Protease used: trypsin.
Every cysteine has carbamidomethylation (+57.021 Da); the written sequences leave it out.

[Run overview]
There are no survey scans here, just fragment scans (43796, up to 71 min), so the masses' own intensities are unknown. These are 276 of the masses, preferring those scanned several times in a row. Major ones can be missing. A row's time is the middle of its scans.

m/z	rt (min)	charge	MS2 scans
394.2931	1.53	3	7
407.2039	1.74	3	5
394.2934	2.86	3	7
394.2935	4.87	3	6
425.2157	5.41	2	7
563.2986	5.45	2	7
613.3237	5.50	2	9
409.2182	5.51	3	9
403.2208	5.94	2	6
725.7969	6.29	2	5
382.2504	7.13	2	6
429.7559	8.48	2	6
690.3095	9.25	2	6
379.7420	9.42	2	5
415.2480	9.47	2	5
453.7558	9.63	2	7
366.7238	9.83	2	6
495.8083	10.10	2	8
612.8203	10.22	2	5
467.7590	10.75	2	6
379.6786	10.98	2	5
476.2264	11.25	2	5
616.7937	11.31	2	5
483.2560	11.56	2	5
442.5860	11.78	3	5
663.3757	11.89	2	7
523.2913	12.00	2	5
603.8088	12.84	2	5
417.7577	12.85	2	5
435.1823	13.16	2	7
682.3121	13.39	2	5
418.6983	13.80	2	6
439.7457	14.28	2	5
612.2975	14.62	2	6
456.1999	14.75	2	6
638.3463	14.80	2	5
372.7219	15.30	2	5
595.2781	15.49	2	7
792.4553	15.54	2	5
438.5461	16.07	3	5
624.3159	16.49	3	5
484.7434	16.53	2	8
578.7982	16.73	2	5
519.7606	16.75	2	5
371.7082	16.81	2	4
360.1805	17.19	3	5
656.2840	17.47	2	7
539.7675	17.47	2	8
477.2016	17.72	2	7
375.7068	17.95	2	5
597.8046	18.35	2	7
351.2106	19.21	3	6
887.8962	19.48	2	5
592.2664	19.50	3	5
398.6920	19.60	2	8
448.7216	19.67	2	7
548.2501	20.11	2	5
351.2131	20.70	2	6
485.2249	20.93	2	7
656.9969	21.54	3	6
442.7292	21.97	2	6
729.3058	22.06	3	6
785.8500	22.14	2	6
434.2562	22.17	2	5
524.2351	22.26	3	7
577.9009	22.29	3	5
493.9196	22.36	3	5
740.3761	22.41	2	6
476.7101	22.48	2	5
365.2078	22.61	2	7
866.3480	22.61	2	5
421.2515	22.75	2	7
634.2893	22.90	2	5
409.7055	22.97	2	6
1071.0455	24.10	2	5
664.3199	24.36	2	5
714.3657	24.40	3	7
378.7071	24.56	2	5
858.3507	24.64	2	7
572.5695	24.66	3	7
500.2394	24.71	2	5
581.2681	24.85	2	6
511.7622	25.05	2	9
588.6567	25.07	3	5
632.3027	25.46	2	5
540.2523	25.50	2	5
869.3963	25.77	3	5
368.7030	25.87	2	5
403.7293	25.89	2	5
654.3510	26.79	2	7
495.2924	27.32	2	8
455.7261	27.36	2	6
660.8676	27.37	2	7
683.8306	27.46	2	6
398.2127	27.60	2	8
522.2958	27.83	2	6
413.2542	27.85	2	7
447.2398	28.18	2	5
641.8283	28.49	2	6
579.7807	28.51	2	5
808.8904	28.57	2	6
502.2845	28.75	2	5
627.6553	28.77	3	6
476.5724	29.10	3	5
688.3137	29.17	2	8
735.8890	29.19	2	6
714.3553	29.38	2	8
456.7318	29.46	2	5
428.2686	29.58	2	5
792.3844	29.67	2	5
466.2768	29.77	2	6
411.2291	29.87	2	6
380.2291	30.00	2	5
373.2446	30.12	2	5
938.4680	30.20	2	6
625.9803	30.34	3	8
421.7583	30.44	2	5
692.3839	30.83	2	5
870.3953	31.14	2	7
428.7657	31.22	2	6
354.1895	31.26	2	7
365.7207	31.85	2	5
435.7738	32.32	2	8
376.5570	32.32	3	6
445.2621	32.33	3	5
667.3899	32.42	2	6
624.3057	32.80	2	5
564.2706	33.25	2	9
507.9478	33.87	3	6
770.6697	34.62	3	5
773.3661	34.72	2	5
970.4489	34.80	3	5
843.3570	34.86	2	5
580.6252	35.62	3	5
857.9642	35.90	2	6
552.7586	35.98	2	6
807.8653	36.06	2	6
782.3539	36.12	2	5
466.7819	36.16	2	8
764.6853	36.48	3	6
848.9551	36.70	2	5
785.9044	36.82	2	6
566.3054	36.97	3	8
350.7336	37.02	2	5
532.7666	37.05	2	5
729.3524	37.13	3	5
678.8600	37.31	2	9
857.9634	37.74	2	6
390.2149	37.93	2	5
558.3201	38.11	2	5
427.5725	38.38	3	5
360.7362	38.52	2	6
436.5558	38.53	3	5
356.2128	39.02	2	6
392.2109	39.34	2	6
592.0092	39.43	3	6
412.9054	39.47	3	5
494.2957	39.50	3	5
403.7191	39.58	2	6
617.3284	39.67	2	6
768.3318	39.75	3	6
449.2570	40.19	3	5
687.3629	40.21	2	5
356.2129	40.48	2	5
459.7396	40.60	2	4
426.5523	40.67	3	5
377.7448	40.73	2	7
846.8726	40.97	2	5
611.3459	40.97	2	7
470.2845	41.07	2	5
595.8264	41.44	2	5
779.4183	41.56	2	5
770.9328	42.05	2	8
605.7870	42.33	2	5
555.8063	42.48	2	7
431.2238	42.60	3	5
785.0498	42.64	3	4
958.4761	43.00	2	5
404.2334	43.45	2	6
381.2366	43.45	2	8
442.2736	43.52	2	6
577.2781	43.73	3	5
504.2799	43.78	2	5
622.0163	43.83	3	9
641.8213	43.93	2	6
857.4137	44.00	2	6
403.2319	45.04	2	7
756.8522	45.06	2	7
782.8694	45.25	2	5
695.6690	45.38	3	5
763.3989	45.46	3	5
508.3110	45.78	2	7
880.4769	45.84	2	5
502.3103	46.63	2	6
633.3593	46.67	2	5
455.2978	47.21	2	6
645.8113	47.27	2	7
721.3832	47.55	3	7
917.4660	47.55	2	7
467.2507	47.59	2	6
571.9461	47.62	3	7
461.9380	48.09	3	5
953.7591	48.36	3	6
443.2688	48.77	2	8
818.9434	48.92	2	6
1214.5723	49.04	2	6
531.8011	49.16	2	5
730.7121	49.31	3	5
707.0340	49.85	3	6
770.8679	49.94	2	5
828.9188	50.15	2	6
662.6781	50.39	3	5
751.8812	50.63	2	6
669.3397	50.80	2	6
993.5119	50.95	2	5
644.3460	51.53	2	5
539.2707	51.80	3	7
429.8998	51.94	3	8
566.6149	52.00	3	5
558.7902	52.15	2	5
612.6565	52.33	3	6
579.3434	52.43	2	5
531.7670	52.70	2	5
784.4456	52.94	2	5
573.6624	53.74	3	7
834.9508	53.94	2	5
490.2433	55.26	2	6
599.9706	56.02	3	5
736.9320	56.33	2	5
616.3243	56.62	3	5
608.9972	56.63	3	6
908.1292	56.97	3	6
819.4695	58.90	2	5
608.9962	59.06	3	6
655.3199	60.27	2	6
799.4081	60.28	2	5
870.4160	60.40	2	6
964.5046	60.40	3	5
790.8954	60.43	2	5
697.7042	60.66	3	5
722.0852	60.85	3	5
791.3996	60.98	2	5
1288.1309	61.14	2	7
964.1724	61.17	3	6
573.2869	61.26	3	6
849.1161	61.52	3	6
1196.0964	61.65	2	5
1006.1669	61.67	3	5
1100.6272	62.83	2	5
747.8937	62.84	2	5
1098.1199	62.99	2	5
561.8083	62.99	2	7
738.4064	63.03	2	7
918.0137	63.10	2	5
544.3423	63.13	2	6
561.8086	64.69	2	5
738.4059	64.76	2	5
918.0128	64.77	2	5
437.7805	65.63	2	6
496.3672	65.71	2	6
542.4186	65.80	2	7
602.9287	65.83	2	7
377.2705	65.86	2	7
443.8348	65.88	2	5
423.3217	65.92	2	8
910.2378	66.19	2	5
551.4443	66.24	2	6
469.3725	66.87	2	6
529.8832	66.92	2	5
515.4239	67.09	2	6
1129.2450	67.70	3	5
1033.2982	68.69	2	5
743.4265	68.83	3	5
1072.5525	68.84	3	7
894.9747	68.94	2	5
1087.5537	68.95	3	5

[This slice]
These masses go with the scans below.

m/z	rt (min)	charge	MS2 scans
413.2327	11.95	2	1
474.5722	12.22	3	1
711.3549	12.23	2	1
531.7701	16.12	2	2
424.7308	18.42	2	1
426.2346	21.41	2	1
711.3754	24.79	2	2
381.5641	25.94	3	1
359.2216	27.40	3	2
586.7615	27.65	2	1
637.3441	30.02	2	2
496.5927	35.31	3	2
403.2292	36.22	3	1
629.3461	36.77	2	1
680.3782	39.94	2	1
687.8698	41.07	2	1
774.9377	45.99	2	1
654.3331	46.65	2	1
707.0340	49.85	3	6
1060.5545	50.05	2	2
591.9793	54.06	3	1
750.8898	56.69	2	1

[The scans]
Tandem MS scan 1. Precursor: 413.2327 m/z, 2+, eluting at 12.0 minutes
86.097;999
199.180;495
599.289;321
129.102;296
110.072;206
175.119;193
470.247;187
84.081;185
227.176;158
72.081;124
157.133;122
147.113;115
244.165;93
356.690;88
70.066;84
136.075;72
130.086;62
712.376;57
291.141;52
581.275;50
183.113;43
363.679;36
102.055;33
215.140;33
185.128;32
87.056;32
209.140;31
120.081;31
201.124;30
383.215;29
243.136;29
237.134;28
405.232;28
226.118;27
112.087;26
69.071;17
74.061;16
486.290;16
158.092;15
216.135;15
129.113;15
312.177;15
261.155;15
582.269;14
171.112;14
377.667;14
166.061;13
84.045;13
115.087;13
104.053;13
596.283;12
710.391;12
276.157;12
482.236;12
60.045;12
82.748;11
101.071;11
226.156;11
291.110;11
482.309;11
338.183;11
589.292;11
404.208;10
Identified fragments: 175.119 y1, 312.177 y2, 470.247 y4, 599.289 y5, 712.376 y6, 356.690 y6++, 227.176 b2, 158.092 y1-NH3, 581.275 y5-H2O, 291.141 y5-H2O++, 199.180 a2, 215.140 LE-CO internal, 243.136 LE internal, 60.045 S immonium, 84.045 E-H2O immonium, 86.097 L/I immonium, 102.055 E immonium, 110.072 H immonium, 112.087 R-NH3 immonium, 129.113 R immonium
Match: LLEASHR, highly likely, 90%

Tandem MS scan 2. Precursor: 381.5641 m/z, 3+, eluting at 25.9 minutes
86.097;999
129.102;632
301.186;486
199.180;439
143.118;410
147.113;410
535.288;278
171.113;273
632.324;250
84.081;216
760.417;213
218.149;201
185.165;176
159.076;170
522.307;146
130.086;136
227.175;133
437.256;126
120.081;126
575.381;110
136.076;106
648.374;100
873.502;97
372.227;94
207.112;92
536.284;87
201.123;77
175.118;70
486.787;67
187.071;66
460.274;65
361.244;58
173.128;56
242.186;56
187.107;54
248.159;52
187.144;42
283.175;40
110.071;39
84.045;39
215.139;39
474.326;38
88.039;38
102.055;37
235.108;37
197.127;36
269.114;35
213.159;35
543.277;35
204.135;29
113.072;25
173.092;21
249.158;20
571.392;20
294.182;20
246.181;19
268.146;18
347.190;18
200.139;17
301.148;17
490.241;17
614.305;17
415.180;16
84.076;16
Identified fragments: 147.113 y1, 218.149 y2, 347.190 y3, 460.274 y4, 632.324 y6, 760.417 y7, 873.502 y8, 437.256 y8++, 486.787 y9++, 522.307 y10++, 171.113 b2, 129.102 y1-H2O, 130.086 y1-NH3, 200.139 y2-H2O, 201.123 y2-NH3, 143.118 a2, 242.186 a3, 185.165 VL-CO internal, 213.159 VL internal, 301.148 KGD internal, 415.180 GDLE internal, 84.045 E-H2O immonium, 84.081 K-NH3 immonium, 86.097 L/I immonium, 88.039 D immonium, 102.055 E immonium
Match: VAVLKGDLEAK, almost certain, 99%

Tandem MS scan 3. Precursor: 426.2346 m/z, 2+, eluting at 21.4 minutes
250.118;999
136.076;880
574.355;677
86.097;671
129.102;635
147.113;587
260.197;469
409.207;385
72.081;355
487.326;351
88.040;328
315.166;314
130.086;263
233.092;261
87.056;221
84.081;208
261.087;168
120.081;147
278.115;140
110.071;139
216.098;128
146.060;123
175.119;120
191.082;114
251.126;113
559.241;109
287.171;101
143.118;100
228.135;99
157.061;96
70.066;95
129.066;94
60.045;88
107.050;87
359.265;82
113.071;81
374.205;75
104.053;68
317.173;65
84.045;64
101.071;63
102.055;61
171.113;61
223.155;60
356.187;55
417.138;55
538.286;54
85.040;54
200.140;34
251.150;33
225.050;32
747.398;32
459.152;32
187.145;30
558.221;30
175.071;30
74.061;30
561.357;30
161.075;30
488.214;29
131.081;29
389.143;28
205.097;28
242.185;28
Identified fragments: 147.113 y1, 260.197 y2, 359.265 y3, 487.326 y5, 574.355 y6, 278.115 b2, 129.102 y1-H2O, 130.086 y1-NH3, 242.185 y2-H2O, 261.087 b2-NH3, 87.056 a1, 250.118 a2, 101.071 GA-CO internal, 129.066 GA internal, 143.118 AV-CO internal, 171.113 AV internal, 216.098 SGA internal, 228.135 GAV internal, 315.166 SGAV internal, 60.045 S immonium, 72.081 V immonium, 84.081 K-NH3 immonium, 86.097 L/I immonium, 136.076 Y immonium
Match: NYSGAVIK, almost certain, 98%

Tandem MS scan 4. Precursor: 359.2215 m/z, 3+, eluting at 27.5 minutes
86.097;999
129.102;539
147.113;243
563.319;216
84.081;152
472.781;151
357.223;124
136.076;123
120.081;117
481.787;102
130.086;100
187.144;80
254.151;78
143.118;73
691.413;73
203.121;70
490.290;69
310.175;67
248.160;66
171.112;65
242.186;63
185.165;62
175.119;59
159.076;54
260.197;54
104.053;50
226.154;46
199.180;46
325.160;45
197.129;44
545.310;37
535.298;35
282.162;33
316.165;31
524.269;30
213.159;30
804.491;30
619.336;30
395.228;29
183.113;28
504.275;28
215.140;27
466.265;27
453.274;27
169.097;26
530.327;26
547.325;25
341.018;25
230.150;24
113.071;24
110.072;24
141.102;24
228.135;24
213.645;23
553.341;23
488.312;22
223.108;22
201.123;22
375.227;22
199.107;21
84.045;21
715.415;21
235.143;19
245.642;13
Identified fragments: 147.113 y1, 563.319 y5, 282.162 y5++, 804.491 y7, 453.274 y8++, 171.112 b2, 129.102 y1-H2O, 130.086 y1-NH3, 254.151 b3-H2O, 143.118 a2, 187.144 IT-CO internal, 197.129 IT-H2O internal, 215.140 IT internal, 230.150 TK internal, 242.186 KI internal, 84.081 K-NH3 immonium, 86.097 L/I immonium, 120.081 F immonium
Match: GITKIFP(+15.99)GVK, less likely, 35%

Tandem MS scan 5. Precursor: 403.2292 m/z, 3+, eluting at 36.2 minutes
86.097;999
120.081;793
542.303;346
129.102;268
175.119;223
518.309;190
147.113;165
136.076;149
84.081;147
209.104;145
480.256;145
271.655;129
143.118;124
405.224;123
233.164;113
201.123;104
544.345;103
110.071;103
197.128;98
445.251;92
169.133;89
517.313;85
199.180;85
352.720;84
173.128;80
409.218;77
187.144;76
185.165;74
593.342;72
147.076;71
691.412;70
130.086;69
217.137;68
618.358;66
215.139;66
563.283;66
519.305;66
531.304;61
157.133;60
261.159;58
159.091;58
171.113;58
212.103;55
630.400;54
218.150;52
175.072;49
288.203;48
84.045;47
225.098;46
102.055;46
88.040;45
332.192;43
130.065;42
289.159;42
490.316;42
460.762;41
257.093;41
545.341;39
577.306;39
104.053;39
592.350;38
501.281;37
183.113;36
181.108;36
Identified fragments: 175.119 y1, 445.251 y4, 542.303 y5, 271.655 y5++, 209.104 b2, 405.224 b4, 518.309 b5, 181.108 a2, 490.316 a5, 169.133 PV-CO internal, 197.128 PV internal, 212.103 PN internal, 233.164 LF-CO internal, 261.159 LF internal, 86.097 L/I immonium, 110.071 H immonium, 120.081 F immonium
Match: HAPVLFPNVGR picked at isotope +1, almost certain, 98%

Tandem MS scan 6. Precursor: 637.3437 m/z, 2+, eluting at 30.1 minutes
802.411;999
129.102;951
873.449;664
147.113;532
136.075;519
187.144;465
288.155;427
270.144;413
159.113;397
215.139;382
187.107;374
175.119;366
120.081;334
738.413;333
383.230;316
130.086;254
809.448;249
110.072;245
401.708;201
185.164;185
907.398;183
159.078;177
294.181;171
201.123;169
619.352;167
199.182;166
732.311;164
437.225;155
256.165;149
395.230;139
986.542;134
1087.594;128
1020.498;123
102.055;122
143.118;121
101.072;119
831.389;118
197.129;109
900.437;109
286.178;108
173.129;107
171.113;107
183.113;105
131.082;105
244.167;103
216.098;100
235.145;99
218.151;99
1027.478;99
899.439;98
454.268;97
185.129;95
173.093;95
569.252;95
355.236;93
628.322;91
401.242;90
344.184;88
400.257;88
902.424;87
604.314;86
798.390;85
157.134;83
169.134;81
Identified fragments: 147.113 y1, 400.257 y4, 604.314 y6, 802.411 y8, 401.708 y8++, 873.449 y9, 437.225 y9++, 986.542 y10, 1087.594 y11, 187.107 b2, 288.155 b3, 401.242 b4, 129.102 y1-H2O, 130.086 y1-NH3, 286.178 y3-NH3, 344.184 y7-H2O++, 738.413 y8-CH4SO, 809.448 y9-CH4SO, 270.144 b3-H2O, 383.230 b4-H2O, 454.268 b5-H2O, 159.113 a2, 157.134 IA-CO internal, 173.129 VT-CO internal, 183.113 VT-H2O internal, 185.129 IA internal, 187.144 TI-CO internal, 197.129 TI-H2O internal, 201.123 VT internal, 215.139 TI internal
Match: SVTIAPTM(+15.99)GPGVK, almost certain, 99%

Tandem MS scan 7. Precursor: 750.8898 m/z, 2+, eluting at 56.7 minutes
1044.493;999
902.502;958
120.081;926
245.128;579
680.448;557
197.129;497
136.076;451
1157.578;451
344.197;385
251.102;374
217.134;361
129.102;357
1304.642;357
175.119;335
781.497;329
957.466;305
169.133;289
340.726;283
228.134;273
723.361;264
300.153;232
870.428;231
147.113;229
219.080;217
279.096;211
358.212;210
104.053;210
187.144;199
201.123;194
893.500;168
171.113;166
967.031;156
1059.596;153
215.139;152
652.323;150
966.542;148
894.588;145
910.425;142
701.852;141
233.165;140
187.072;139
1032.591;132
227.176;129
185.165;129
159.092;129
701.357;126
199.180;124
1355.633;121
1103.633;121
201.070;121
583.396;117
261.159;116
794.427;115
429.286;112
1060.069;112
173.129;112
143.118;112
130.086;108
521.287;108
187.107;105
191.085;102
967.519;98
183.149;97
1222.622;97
Identified fragments: 175.119 y1, 521.287 y5, 652.323 y6, 723.361 y7, 870.428 y8, 957.466 y9, 1044.493 y10, 1157.578 y11, 1304.642 y12, 701.357 y13++, 197.129 b2, 344.197 b3, 169.133 a2, 358.212 PFI internal, 104.053 M immonium, 120.081 F immonium, 701.852 y13++ 13C
Match: VPFISSFAMFAAGR, almost certain, 99%

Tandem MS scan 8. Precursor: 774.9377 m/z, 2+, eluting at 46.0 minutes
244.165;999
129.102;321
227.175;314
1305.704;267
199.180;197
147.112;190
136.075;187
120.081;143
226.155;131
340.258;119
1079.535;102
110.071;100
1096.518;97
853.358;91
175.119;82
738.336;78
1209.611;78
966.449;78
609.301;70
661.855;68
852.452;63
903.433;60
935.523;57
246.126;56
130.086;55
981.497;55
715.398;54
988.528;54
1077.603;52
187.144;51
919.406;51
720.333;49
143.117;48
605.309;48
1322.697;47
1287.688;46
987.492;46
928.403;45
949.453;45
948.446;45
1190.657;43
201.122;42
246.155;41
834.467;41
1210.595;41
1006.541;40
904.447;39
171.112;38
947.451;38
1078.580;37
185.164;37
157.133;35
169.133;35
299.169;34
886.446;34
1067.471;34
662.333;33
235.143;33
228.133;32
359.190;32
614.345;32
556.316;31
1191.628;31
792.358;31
Identified fragments: 147.112 y1, 244.165 y2, 359.190 y3, 614.345 y6, 715.398 y7, 852.452 y8, 981.497 y9, 1096.518 y10, 1209.611 y11, 605.309 y11++, 1322.697 y12, 661.855 y12++, 227.175 b2, 340.258 b3, 834.467 b7, 935.523 b8, 1006.541 b9, 1077.603 b10, 1190.657 b11, 1305.704 b12, 129.102 y1-H2O, 130.086 y1-NH3, 226.155 y2-H2O, 988.528 b9-H2O, 1287.688 b12-H2O, 199.180 a2, 110.071 H immonium
Match: LLLLDEHTAALDPK, almost certain, 99%

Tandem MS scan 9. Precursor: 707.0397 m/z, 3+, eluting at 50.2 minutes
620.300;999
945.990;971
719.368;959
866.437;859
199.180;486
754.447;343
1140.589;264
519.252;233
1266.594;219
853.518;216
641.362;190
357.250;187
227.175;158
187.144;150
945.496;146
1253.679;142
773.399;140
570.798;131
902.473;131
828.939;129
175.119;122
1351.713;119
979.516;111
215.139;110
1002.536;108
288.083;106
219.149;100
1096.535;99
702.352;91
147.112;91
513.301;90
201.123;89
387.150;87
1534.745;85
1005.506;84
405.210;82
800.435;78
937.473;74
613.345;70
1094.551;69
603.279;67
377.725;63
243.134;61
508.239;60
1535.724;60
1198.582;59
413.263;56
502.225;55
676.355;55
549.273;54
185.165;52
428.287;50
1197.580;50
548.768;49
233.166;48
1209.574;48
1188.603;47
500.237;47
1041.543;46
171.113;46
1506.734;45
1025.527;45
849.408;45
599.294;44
Identified fragments: 175.119 y1, 405.210 y3, 519.252 y4, 620.300 y5, 719.368 y6, 866.437 y7, 979.516 y8, 1094.551 y9, 1209.574 y10, 1266.594 y11, 171.113 b2, 513.301 b5, 641.362 b6, 754.447 b7, 377.725 b7++, 853.518 b8, 1140.589 b11, 570.798 b11++, 1253.679 b12, 502.225 y4-NH3, 603.279 y5-NH3, 849.408 y7-NH3, 201.123 VT internal, 288.083 GDD internal, 387.150 VGDD internal
Match: LGDKVQLVGDDLFVTNTER, almost certain, 99%

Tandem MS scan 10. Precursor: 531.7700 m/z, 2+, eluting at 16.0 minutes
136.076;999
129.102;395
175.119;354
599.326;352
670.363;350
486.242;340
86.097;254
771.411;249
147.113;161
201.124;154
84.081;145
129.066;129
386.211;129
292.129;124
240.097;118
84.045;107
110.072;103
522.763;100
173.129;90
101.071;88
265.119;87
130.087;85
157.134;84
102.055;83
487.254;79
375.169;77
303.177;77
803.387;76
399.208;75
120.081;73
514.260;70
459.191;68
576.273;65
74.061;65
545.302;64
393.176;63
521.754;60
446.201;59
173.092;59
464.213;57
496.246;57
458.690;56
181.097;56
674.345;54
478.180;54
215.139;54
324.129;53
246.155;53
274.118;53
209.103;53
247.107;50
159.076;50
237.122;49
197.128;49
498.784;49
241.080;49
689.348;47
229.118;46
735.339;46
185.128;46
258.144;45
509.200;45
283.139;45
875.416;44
Identified fragments: 175.119 y1, 399.208 y3, 486.242 y4, 599.326 y5, 670.363 y6, 771.411 y7, 386.211 y7++, 496.246 y9++, 129.066 b2, 292.129 b3, 393.176 b4, 464.213 b5, 274.118 b3-H2O, 375.169 b4-H2O, 446.201 b5-H2O, 101.071 a2, 522.763 precursor-H2O++, 157.134 AI-CO internal, 173.092 TA internal, 173.129 IS-CO internal, 185.128 AI internal, 201.124 IS internal, 237.122 YT-CO internal, 247.107 YT-H2O internal, 265.119 YT internal, 74.061 T immonium, 86.097 L/I immonium, 110.072 H immonium, 136.076 Y immonium
Match: AGYTAISSHR, almost certain, 99%

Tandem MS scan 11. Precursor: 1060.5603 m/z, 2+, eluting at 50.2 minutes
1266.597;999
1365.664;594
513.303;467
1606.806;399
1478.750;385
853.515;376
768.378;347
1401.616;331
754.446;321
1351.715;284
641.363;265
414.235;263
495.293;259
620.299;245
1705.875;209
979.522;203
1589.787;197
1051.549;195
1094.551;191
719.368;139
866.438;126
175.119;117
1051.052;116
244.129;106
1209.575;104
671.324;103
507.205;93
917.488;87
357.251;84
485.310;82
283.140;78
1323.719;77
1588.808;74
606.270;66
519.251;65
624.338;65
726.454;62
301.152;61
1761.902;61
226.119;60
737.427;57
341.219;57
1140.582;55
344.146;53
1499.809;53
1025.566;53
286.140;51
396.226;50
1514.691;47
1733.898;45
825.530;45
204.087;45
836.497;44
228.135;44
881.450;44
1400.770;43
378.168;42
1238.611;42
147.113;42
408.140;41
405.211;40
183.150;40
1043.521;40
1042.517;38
Identified fragments: 175.119 y1, 405.211 y3, 519.251 y4, 620.299 y5, 719.368 y6, 866.438 y7, 979.522 y8, 1094.551 y9, 1209.575 y10, 1266.597 y11, 1365.664 y12, 1478.750 y13, 1606.806 y14, 1705.875 y15, 917.488 y16++, 286.140 b3, 414.235 b4, 513.303 b5, 641.363 b6, 754.446 b7, 853.515 b8, 1025.566 b10, 1140.582 b11, 1499.809 b14, 1588.808 y14-H2O, 1589.787 y14-NH3, 396.226 b4-H2O, 495.293 b5-H2O, 624.338 b6-NH3, 485.310 a5, 726.454 a7, 1051.052 precursor-H2O++, 1051.549 precursor-NH3++, 228.135 VQ internal, 244.129 DK internal, 301.152 GDK internal, 341.219 VQL internal, 344.146 DDL internal
Match: LGDKVQLVGDDLFVTNTER picked at isotope +1, almost certain, 99%

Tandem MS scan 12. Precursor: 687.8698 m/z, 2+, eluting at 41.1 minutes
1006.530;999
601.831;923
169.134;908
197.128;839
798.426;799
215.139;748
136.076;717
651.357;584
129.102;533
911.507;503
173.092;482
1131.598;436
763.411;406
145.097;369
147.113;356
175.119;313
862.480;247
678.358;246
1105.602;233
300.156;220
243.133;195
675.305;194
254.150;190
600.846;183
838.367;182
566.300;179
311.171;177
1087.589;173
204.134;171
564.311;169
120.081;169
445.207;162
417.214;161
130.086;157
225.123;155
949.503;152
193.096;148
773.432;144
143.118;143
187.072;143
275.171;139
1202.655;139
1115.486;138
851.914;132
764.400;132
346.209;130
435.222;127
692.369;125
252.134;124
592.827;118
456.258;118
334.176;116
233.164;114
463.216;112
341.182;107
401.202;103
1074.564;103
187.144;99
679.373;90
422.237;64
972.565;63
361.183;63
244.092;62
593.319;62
Identified fragments: 147.113 y1, 204.134 y2, 275.171 y3, 346.209 y4, 564.311 y6, 692.369 y7, 763.411 y8, 1105.602 y12, 1202.655 y13, 601.831 y13++, 173.092 b2, 129.102 y1-H2O, 130.086 y1-NH3, 1087.589 y12-H2O, 592.827 y13-H2O++, 593.319 y13-NH3++, 252.134 b3-H2O, 145.097 a2, 120.081 F immonium
Match: ATPTGAIAQFAAAGK, almost certain, 99%
Looks chimeric with: EIGYLFGQYKR, 2+, precursor 687.37. Ions: 175.119 y1, 243.133 b2, 300.156 b3, 463.216 b4, 651.357 y5, 798.426 y6, 911.507 y7, 1131.598 y9

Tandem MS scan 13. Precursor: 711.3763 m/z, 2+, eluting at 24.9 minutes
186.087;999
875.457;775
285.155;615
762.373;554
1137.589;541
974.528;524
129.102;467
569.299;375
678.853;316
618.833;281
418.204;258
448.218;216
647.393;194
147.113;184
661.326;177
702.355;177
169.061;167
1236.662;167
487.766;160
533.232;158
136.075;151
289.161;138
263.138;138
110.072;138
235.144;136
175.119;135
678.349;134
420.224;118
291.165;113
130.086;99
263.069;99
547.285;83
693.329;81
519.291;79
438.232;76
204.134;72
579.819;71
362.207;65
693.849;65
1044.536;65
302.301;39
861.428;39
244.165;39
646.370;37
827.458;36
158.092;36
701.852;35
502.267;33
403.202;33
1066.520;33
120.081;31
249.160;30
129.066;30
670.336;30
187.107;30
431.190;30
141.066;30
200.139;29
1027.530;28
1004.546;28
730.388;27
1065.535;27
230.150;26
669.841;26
Identified fragments: 147.113 y1, 762.373 y6, 875.457 y7, 438.232 y7++, 974.528 y8, 487.766 y8++, 230.150 b2, 448.218 b4, 547.285 b5, 129.102 y1-H2O, 130.086 y1-NH3, 431.190 b4-NH3, 730.388 b7-NH3, 420.224 a4, 519.291 a5, 702.355 precursor-H2O++, 110.072 H immonium, 136.075 Y immonium
Match: TKM(+15.99)AVLSYHDIK, less likely, 30%

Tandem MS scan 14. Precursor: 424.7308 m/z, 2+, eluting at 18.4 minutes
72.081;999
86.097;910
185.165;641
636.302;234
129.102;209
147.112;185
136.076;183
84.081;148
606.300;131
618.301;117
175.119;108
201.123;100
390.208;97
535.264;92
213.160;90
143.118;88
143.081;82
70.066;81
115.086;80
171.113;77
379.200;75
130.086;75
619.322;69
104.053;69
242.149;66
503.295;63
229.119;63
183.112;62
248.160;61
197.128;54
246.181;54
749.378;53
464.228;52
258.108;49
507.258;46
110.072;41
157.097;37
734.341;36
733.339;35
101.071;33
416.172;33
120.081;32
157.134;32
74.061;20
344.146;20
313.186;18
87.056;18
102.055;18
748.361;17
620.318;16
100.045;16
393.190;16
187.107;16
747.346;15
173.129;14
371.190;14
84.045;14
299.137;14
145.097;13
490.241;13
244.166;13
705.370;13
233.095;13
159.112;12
Identified fragments: 147.112 y1, 248.160 y2, 379.200 y3, 507.258 y4, 636.302 y5, 749.378 y6, 213.160 b2, 129.102 y1-H2O, 130.086 y1-NH3, 185.165 a2, 233.095 MT internal, 258.108 EQ internal, 371.190 IEQ internal, 72.081 V immonium, 74.061 T immonium, 84.045 E-H2O immonium, 84.081 K-NH3 immonium, 86.097 L/I immonium, 101.071 Q immonium, 102.055 E immonium, 104.053 M immonium
Match: VIEQMTK, more likely than not, 65%; VLEQMTK, less likely, 35%

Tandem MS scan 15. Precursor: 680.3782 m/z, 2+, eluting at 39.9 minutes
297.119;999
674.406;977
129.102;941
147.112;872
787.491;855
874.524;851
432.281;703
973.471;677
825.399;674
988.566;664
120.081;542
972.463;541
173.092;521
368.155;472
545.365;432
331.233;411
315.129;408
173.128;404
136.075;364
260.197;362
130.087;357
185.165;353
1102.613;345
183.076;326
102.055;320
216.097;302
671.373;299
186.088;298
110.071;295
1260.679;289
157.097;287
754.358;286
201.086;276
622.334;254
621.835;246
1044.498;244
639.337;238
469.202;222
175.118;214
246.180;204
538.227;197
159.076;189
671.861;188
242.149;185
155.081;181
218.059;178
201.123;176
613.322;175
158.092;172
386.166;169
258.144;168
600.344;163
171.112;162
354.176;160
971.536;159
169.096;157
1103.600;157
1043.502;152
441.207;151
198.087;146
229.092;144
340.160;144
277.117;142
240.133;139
Identified fragments: none
Match: not identified
Seems to contain ions of: EANAFADYTEVK, 2+, precursor 679.32. Ions: 147.112 y1, 201.086 b2, 246.180 y2, 315.129 b3, 386.166 b4, 639.337 y5, 754.358 y6, 825.399 y7, 972.463 y8, 1043.502 y9

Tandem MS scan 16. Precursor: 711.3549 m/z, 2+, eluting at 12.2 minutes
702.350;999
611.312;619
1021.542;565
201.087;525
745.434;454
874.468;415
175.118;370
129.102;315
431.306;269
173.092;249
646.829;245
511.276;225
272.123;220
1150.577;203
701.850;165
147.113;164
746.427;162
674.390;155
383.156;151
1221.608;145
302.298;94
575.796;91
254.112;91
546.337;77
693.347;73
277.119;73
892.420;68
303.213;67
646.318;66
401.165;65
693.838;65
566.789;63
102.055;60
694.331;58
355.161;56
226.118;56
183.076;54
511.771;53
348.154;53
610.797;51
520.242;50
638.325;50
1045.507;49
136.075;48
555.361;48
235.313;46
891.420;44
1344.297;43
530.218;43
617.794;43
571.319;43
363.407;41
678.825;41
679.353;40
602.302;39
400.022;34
Identified fragments: 175.118 y1, 303.213 y2, 431.306 y3, 546.337 y4, 674.390 y5, 745.434 y6, 874.468 y7, 1021.542 y8, 511.276 y8++, 1150.577 y9, 575.796 y9++, 1221.608 y10, 611.312 y10++, 646.829 y11++, 201.087 b2, 272.123 b3, 401.165 b4, 566.789 y9-H2O++, 602.302 y10-H2O++, 638.325 y11-NH3++, 183.076 b2-H2O, 254.112 b3-H2O, 383.156 b4-H2O, 530.218 b5-H2O, 102.055 a1, 173.092 a2, 702.350 precursor-H2O++, 277.119 EF internal, 348.154 AEF internal
Match: EAAEFEAQDKKR, almost certain, 99%

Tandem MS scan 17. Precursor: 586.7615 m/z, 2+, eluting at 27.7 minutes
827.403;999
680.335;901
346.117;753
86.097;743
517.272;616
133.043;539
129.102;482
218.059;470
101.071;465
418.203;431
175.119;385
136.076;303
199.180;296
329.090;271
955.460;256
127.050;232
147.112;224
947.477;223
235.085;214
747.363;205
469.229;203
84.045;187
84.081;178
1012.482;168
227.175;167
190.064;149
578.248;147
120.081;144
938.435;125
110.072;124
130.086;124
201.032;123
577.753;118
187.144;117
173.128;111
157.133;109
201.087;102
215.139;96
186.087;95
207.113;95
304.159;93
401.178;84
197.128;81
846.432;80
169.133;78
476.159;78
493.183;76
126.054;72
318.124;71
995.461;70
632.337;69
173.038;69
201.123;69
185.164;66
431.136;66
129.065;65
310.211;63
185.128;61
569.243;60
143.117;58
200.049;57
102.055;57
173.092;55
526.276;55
Identified fragments: 175.119 y1, 304.159 y2, 418.203 y3, 517.272 y4, 680.335 y5, 827.403 y6, 955.460 y7, 1012.482 y8, 218.059 b2, 346.117 b3, 493.183 b4, 401.178 y3-NH3, 938.435 y7-NH3, 469.229 y7-H2O++, 995.461 y8-NH3, 200.049 b2-H2O, 329.090 b3-NH3, 476.159 b4-NH3, 133.043 a1, 190.064 a2, 318.124 a3, 577.753 precursor-H2O++, 578.248 precursor-NH3++, 186.087 GQ internal, 84.045 E-H2O immonium, 101.071 Q immonium, 102.055 E immonium, 120.081 F immonium, 136.076 Y immonium
Match: CGQFYVNER, almost certain, 99%

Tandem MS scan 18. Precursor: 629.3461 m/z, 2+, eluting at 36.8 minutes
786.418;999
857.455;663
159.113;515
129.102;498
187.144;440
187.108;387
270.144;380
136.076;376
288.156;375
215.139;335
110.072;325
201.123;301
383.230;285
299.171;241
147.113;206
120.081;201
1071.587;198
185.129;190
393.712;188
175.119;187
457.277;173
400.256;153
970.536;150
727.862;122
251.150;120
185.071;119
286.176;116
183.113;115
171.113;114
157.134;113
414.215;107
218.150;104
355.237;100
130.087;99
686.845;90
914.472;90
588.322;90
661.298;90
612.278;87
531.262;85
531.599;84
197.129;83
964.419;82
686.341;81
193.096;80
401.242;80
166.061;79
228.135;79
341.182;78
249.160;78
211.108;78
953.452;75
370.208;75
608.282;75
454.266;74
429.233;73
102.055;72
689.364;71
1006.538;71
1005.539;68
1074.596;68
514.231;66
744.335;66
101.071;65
Compared with scan 6, this peptide measures about 16.00 Da lighter. Shared peaks include that scan's b2, b3, b4, y1 and y4. Shifted by that mass, divided by the ion's charge: that scan's y6 to 588.322, y8 to 786.418, y8++ to 393.712, y9 to 857.455, y9++ to 429.233.
Identified fragments: 147.113 y1, 400.256 y4, 457.277 y5, 588.322 y6, 689.364 y7, 786.418 y8, 393.712 y8++, 857.455 y9, 429.233 y9++, 970.536 y10, 1071.587 y11, 187.108 b2, 288.156 b3, 401.242 b4, 129.102 y1-H2O, 130.087 y1-NH3, 286.176 y3-NH3, 270.144 b3-H2O, 383.230 b4-H2O, 454.266 b5-H2O, 159.113 a2, 157.134 IA-CO internal, 183.113 VT-H2O internal, 185.129 IA internal, 187.144 TI-CO internal, 197.129 TI-H2O internal, 201.123 VT internal, 215.139 TI internal
Match: SVTIAPTMGPGVK, almost certain, 99%

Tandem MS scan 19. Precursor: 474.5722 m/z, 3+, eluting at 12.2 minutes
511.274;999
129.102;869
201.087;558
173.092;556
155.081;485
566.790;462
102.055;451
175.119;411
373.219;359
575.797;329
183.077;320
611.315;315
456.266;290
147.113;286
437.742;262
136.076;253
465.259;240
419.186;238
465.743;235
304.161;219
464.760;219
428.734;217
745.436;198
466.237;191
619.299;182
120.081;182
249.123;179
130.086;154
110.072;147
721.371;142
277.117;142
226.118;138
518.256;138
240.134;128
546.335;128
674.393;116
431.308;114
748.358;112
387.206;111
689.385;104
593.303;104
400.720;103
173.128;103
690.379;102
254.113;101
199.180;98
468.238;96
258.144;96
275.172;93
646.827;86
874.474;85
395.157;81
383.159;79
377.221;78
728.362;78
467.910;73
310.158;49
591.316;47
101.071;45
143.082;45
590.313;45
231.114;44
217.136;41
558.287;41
The same neutral mass as scan 16, in a different charge state and at about the same time. The peaks in common include scan 16's y4, y5, y6, y7, y8++, y9++, y10++ and y11++.
Identified fragments: 175.119 y1, 431.308 y3, 546.335 y4, 674.393 y5, 745.436 y6, 373.219 y6++, 874.474 y7, 437.742 y7++, 511.274 y8++, 575.797 y9++, 611.315 y10++, 646.827 y11++, 201.087 b2, 428.734 y7-H2O++, 566.790 y9-H2O++, 183.077 b2-H2O, 254.113 b3-H2O, 383.159 b4-H2O, 102.055 a1, 173.092 a2, 143.082 AA internal, 249.123 EF-CO internal, 277.117 EF internal, 101.071 Q immonium, 120.081 F immonium
Match: EAAEFEAQDKKR, almost certain, 99%

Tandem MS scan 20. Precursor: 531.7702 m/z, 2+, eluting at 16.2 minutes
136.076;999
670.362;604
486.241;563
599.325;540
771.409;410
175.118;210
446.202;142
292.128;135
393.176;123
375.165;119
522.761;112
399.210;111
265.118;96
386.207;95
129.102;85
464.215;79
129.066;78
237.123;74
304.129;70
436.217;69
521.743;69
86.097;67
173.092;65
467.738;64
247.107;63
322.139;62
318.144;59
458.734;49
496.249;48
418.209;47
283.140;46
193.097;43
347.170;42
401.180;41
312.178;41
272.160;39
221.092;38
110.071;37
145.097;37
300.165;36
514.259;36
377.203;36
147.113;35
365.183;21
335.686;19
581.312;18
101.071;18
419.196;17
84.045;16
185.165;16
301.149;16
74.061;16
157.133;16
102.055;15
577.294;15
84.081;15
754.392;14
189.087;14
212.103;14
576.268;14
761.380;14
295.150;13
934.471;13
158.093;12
The same precursor as scan 10 and at about the same time. Recurring here: that scan's y1, y3, y4, y5, y6, y7, y7++ and y9++.
Identified fragments: 175.118 y1, 312.178 y2, 399.210 y3, 486.241 y4, 599.325 y5, 300.165 y5++, 670.362 y6, 335.686 y6++, 771.409 y7, 386.207 y7++, 934.471 y8, 467.738 y8++, 496.249 y9++, 129.066 b2, 292.128 b3, 393.176 b4, 464.215 b5, 577.294 b6, 158.093 y1-NH3, 295.150 y2-NH3, 581.312 y5-H2O, 754.392 y7-NH3, 377.203 y7-H2O++, 458.734 y8-H2O++, 375.165 b4-H2O, 446.202 b5-H2O, 101.071 a2, 365.183 a4, 436.217 a5, 522.761 precursor-H2O++, 145.097 TA-CO internal, 173.092 TA internal, 193.097 GY-CO internal, 221.092 GY internal, 237.123 YT-CO internal, 247.107 YT-H2O internal, 265.118 YT internal, 272.160 AIS internal, 304.129 GYT-H2O internal, 322.139 GYT internal, 74.061 T immonium, 86.097 L/I immonium, 110.071 H immonium, 136.076 Y immonium
Match: AGYTAISSHR, almost certain, 99%

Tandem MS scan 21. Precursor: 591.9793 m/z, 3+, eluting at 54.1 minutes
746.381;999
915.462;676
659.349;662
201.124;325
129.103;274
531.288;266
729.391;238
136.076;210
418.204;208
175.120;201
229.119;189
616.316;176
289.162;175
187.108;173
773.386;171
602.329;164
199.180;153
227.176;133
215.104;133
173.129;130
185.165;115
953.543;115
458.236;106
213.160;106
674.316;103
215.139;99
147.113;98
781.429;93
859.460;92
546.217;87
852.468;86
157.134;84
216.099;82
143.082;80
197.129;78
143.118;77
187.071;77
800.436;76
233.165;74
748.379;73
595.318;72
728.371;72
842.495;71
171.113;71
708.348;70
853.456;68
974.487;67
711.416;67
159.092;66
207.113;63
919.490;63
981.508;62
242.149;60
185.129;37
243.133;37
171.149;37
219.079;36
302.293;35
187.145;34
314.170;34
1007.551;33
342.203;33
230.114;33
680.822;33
Identified fragments: 175.120 y1, 289.162 y2, 418.204 y3, 531.288 y4, 602.329 y5, 659.349 y6, 746.381 y7, 859.460 y8, 974.487 y9, 143.082 b2, 242.149 b3, 616.316 b6, 729.391 b7, 800.436 b8, 915.462 b9, 458.236 b9++, 728.371 y7-H2O, 143.118 AV-CO internal, 157.134 IA-CO internal, 171.113 AV internal, 173.129 IS-CO internal, 185.129 IA internal, 187.071 AD internal, 201.124 IS internal, 215.139 LE-CO internal, 216.099 SGA internal, 229.119 DI internal, 243.133 LE internal, 314.170 ALE internal
Match: AAVKDMIADISGALENR, almost certain, 99%

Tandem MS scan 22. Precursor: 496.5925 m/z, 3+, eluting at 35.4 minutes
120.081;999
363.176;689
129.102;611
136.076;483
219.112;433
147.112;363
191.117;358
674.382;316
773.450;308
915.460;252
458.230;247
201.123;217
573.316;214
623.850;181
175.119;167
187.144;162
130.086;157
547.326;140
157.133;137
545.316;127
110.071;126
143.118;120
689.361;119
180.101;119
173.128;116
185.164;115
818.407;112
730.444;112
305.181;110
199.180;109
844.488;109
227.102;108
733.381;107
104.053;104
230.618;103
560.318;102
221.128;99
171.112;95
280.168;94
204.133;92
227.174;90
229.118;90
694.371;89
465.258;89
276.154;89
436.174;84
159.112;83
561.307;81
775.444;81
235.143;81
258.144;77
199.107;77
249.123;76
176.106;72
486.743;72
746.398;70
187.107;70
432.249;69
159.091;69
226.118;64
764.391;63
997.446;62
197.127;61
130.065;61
Identified fragments: none
Match: no peptide assigned

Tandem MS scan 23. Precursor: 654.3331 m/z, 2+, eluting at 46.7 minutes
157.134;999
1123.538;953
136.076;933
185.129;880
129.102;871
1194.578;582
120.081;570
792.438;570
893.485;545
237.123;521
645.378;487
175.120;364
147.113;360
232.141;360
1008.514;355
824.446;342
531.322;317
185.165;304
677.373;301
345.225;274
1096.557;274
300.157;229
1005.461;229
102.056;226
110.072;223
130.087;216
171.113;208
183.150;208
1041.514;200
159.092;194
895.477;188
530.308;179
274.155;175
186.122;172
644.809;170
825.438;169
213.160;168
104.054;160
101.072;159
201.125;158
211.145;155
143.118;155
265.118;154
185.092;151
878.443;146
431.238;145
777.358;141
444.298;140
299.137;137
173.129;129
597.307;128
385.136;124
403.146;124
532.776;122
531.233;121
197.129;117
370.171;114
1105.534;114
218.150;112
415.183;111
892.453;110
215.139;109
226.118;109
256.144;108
Identified fragments: 175.120 y1, 232.141 y2, 345.225 y3, 444.298 y4, 531.322 y5, 792.438 y7, 893.485 y8, 1008.514 y9, 1123.538 y10, 1194.578 y11, 185.129 b2, 300.157 b3, 415.183 b4, 1105.534 y10-H2O, 157.134 a2, 143.118 LG-CO internal, 171.113 LG internal, 185.165 VL-CO internal, 213.160 VL internal, 403.146 ADDT internal, 120.081 F immonium
Match: IADDTFNSVLGR, almost certain, 99%

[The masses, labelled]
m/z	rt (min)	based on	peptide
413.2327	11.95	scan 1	LLEASHR
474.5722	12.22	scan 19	EAAEFEAQDKKR
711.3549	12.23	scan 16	EAAEFEAQDKKR
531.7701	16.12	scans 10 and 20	AGYTAISSHR
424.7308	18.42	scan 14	VIEQMTK (I or L uncertain)
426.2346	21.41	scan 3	NYSGAVIK
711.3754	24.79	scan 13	TKM(+15.99)AVLSYHDIK (only a guess)
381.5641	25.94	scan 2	VAVLKGDLEAK
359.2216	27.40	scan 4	GITKIFP(+15.99)GVK (only a guess)
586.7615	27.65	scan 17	CGQFYVNER
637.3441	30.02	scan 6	SVTIAPTM(+15.99)GPGVK
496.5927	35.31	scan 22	no label
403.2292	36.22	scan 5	HAPVLFPNVGR picked at isotope +1
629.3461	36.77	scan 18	SVTIAPTMGPGVK
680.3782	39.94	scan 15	no label
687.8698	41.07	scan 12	ATPTGAIAQFAAAGK
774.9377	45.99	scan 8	LLLLDEHTAALDPK
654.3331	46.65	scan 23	IADDTFNSVLGR
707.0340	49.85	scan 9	LGDKVQLVGDDLFVTNTER
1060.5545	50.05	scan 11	LGDKVQLVGDDLFVTNTER picked at isotope +1
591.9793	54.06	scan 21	AAVKDMIADISGALENR
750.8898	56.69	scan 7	VPFISSFAMFAAGR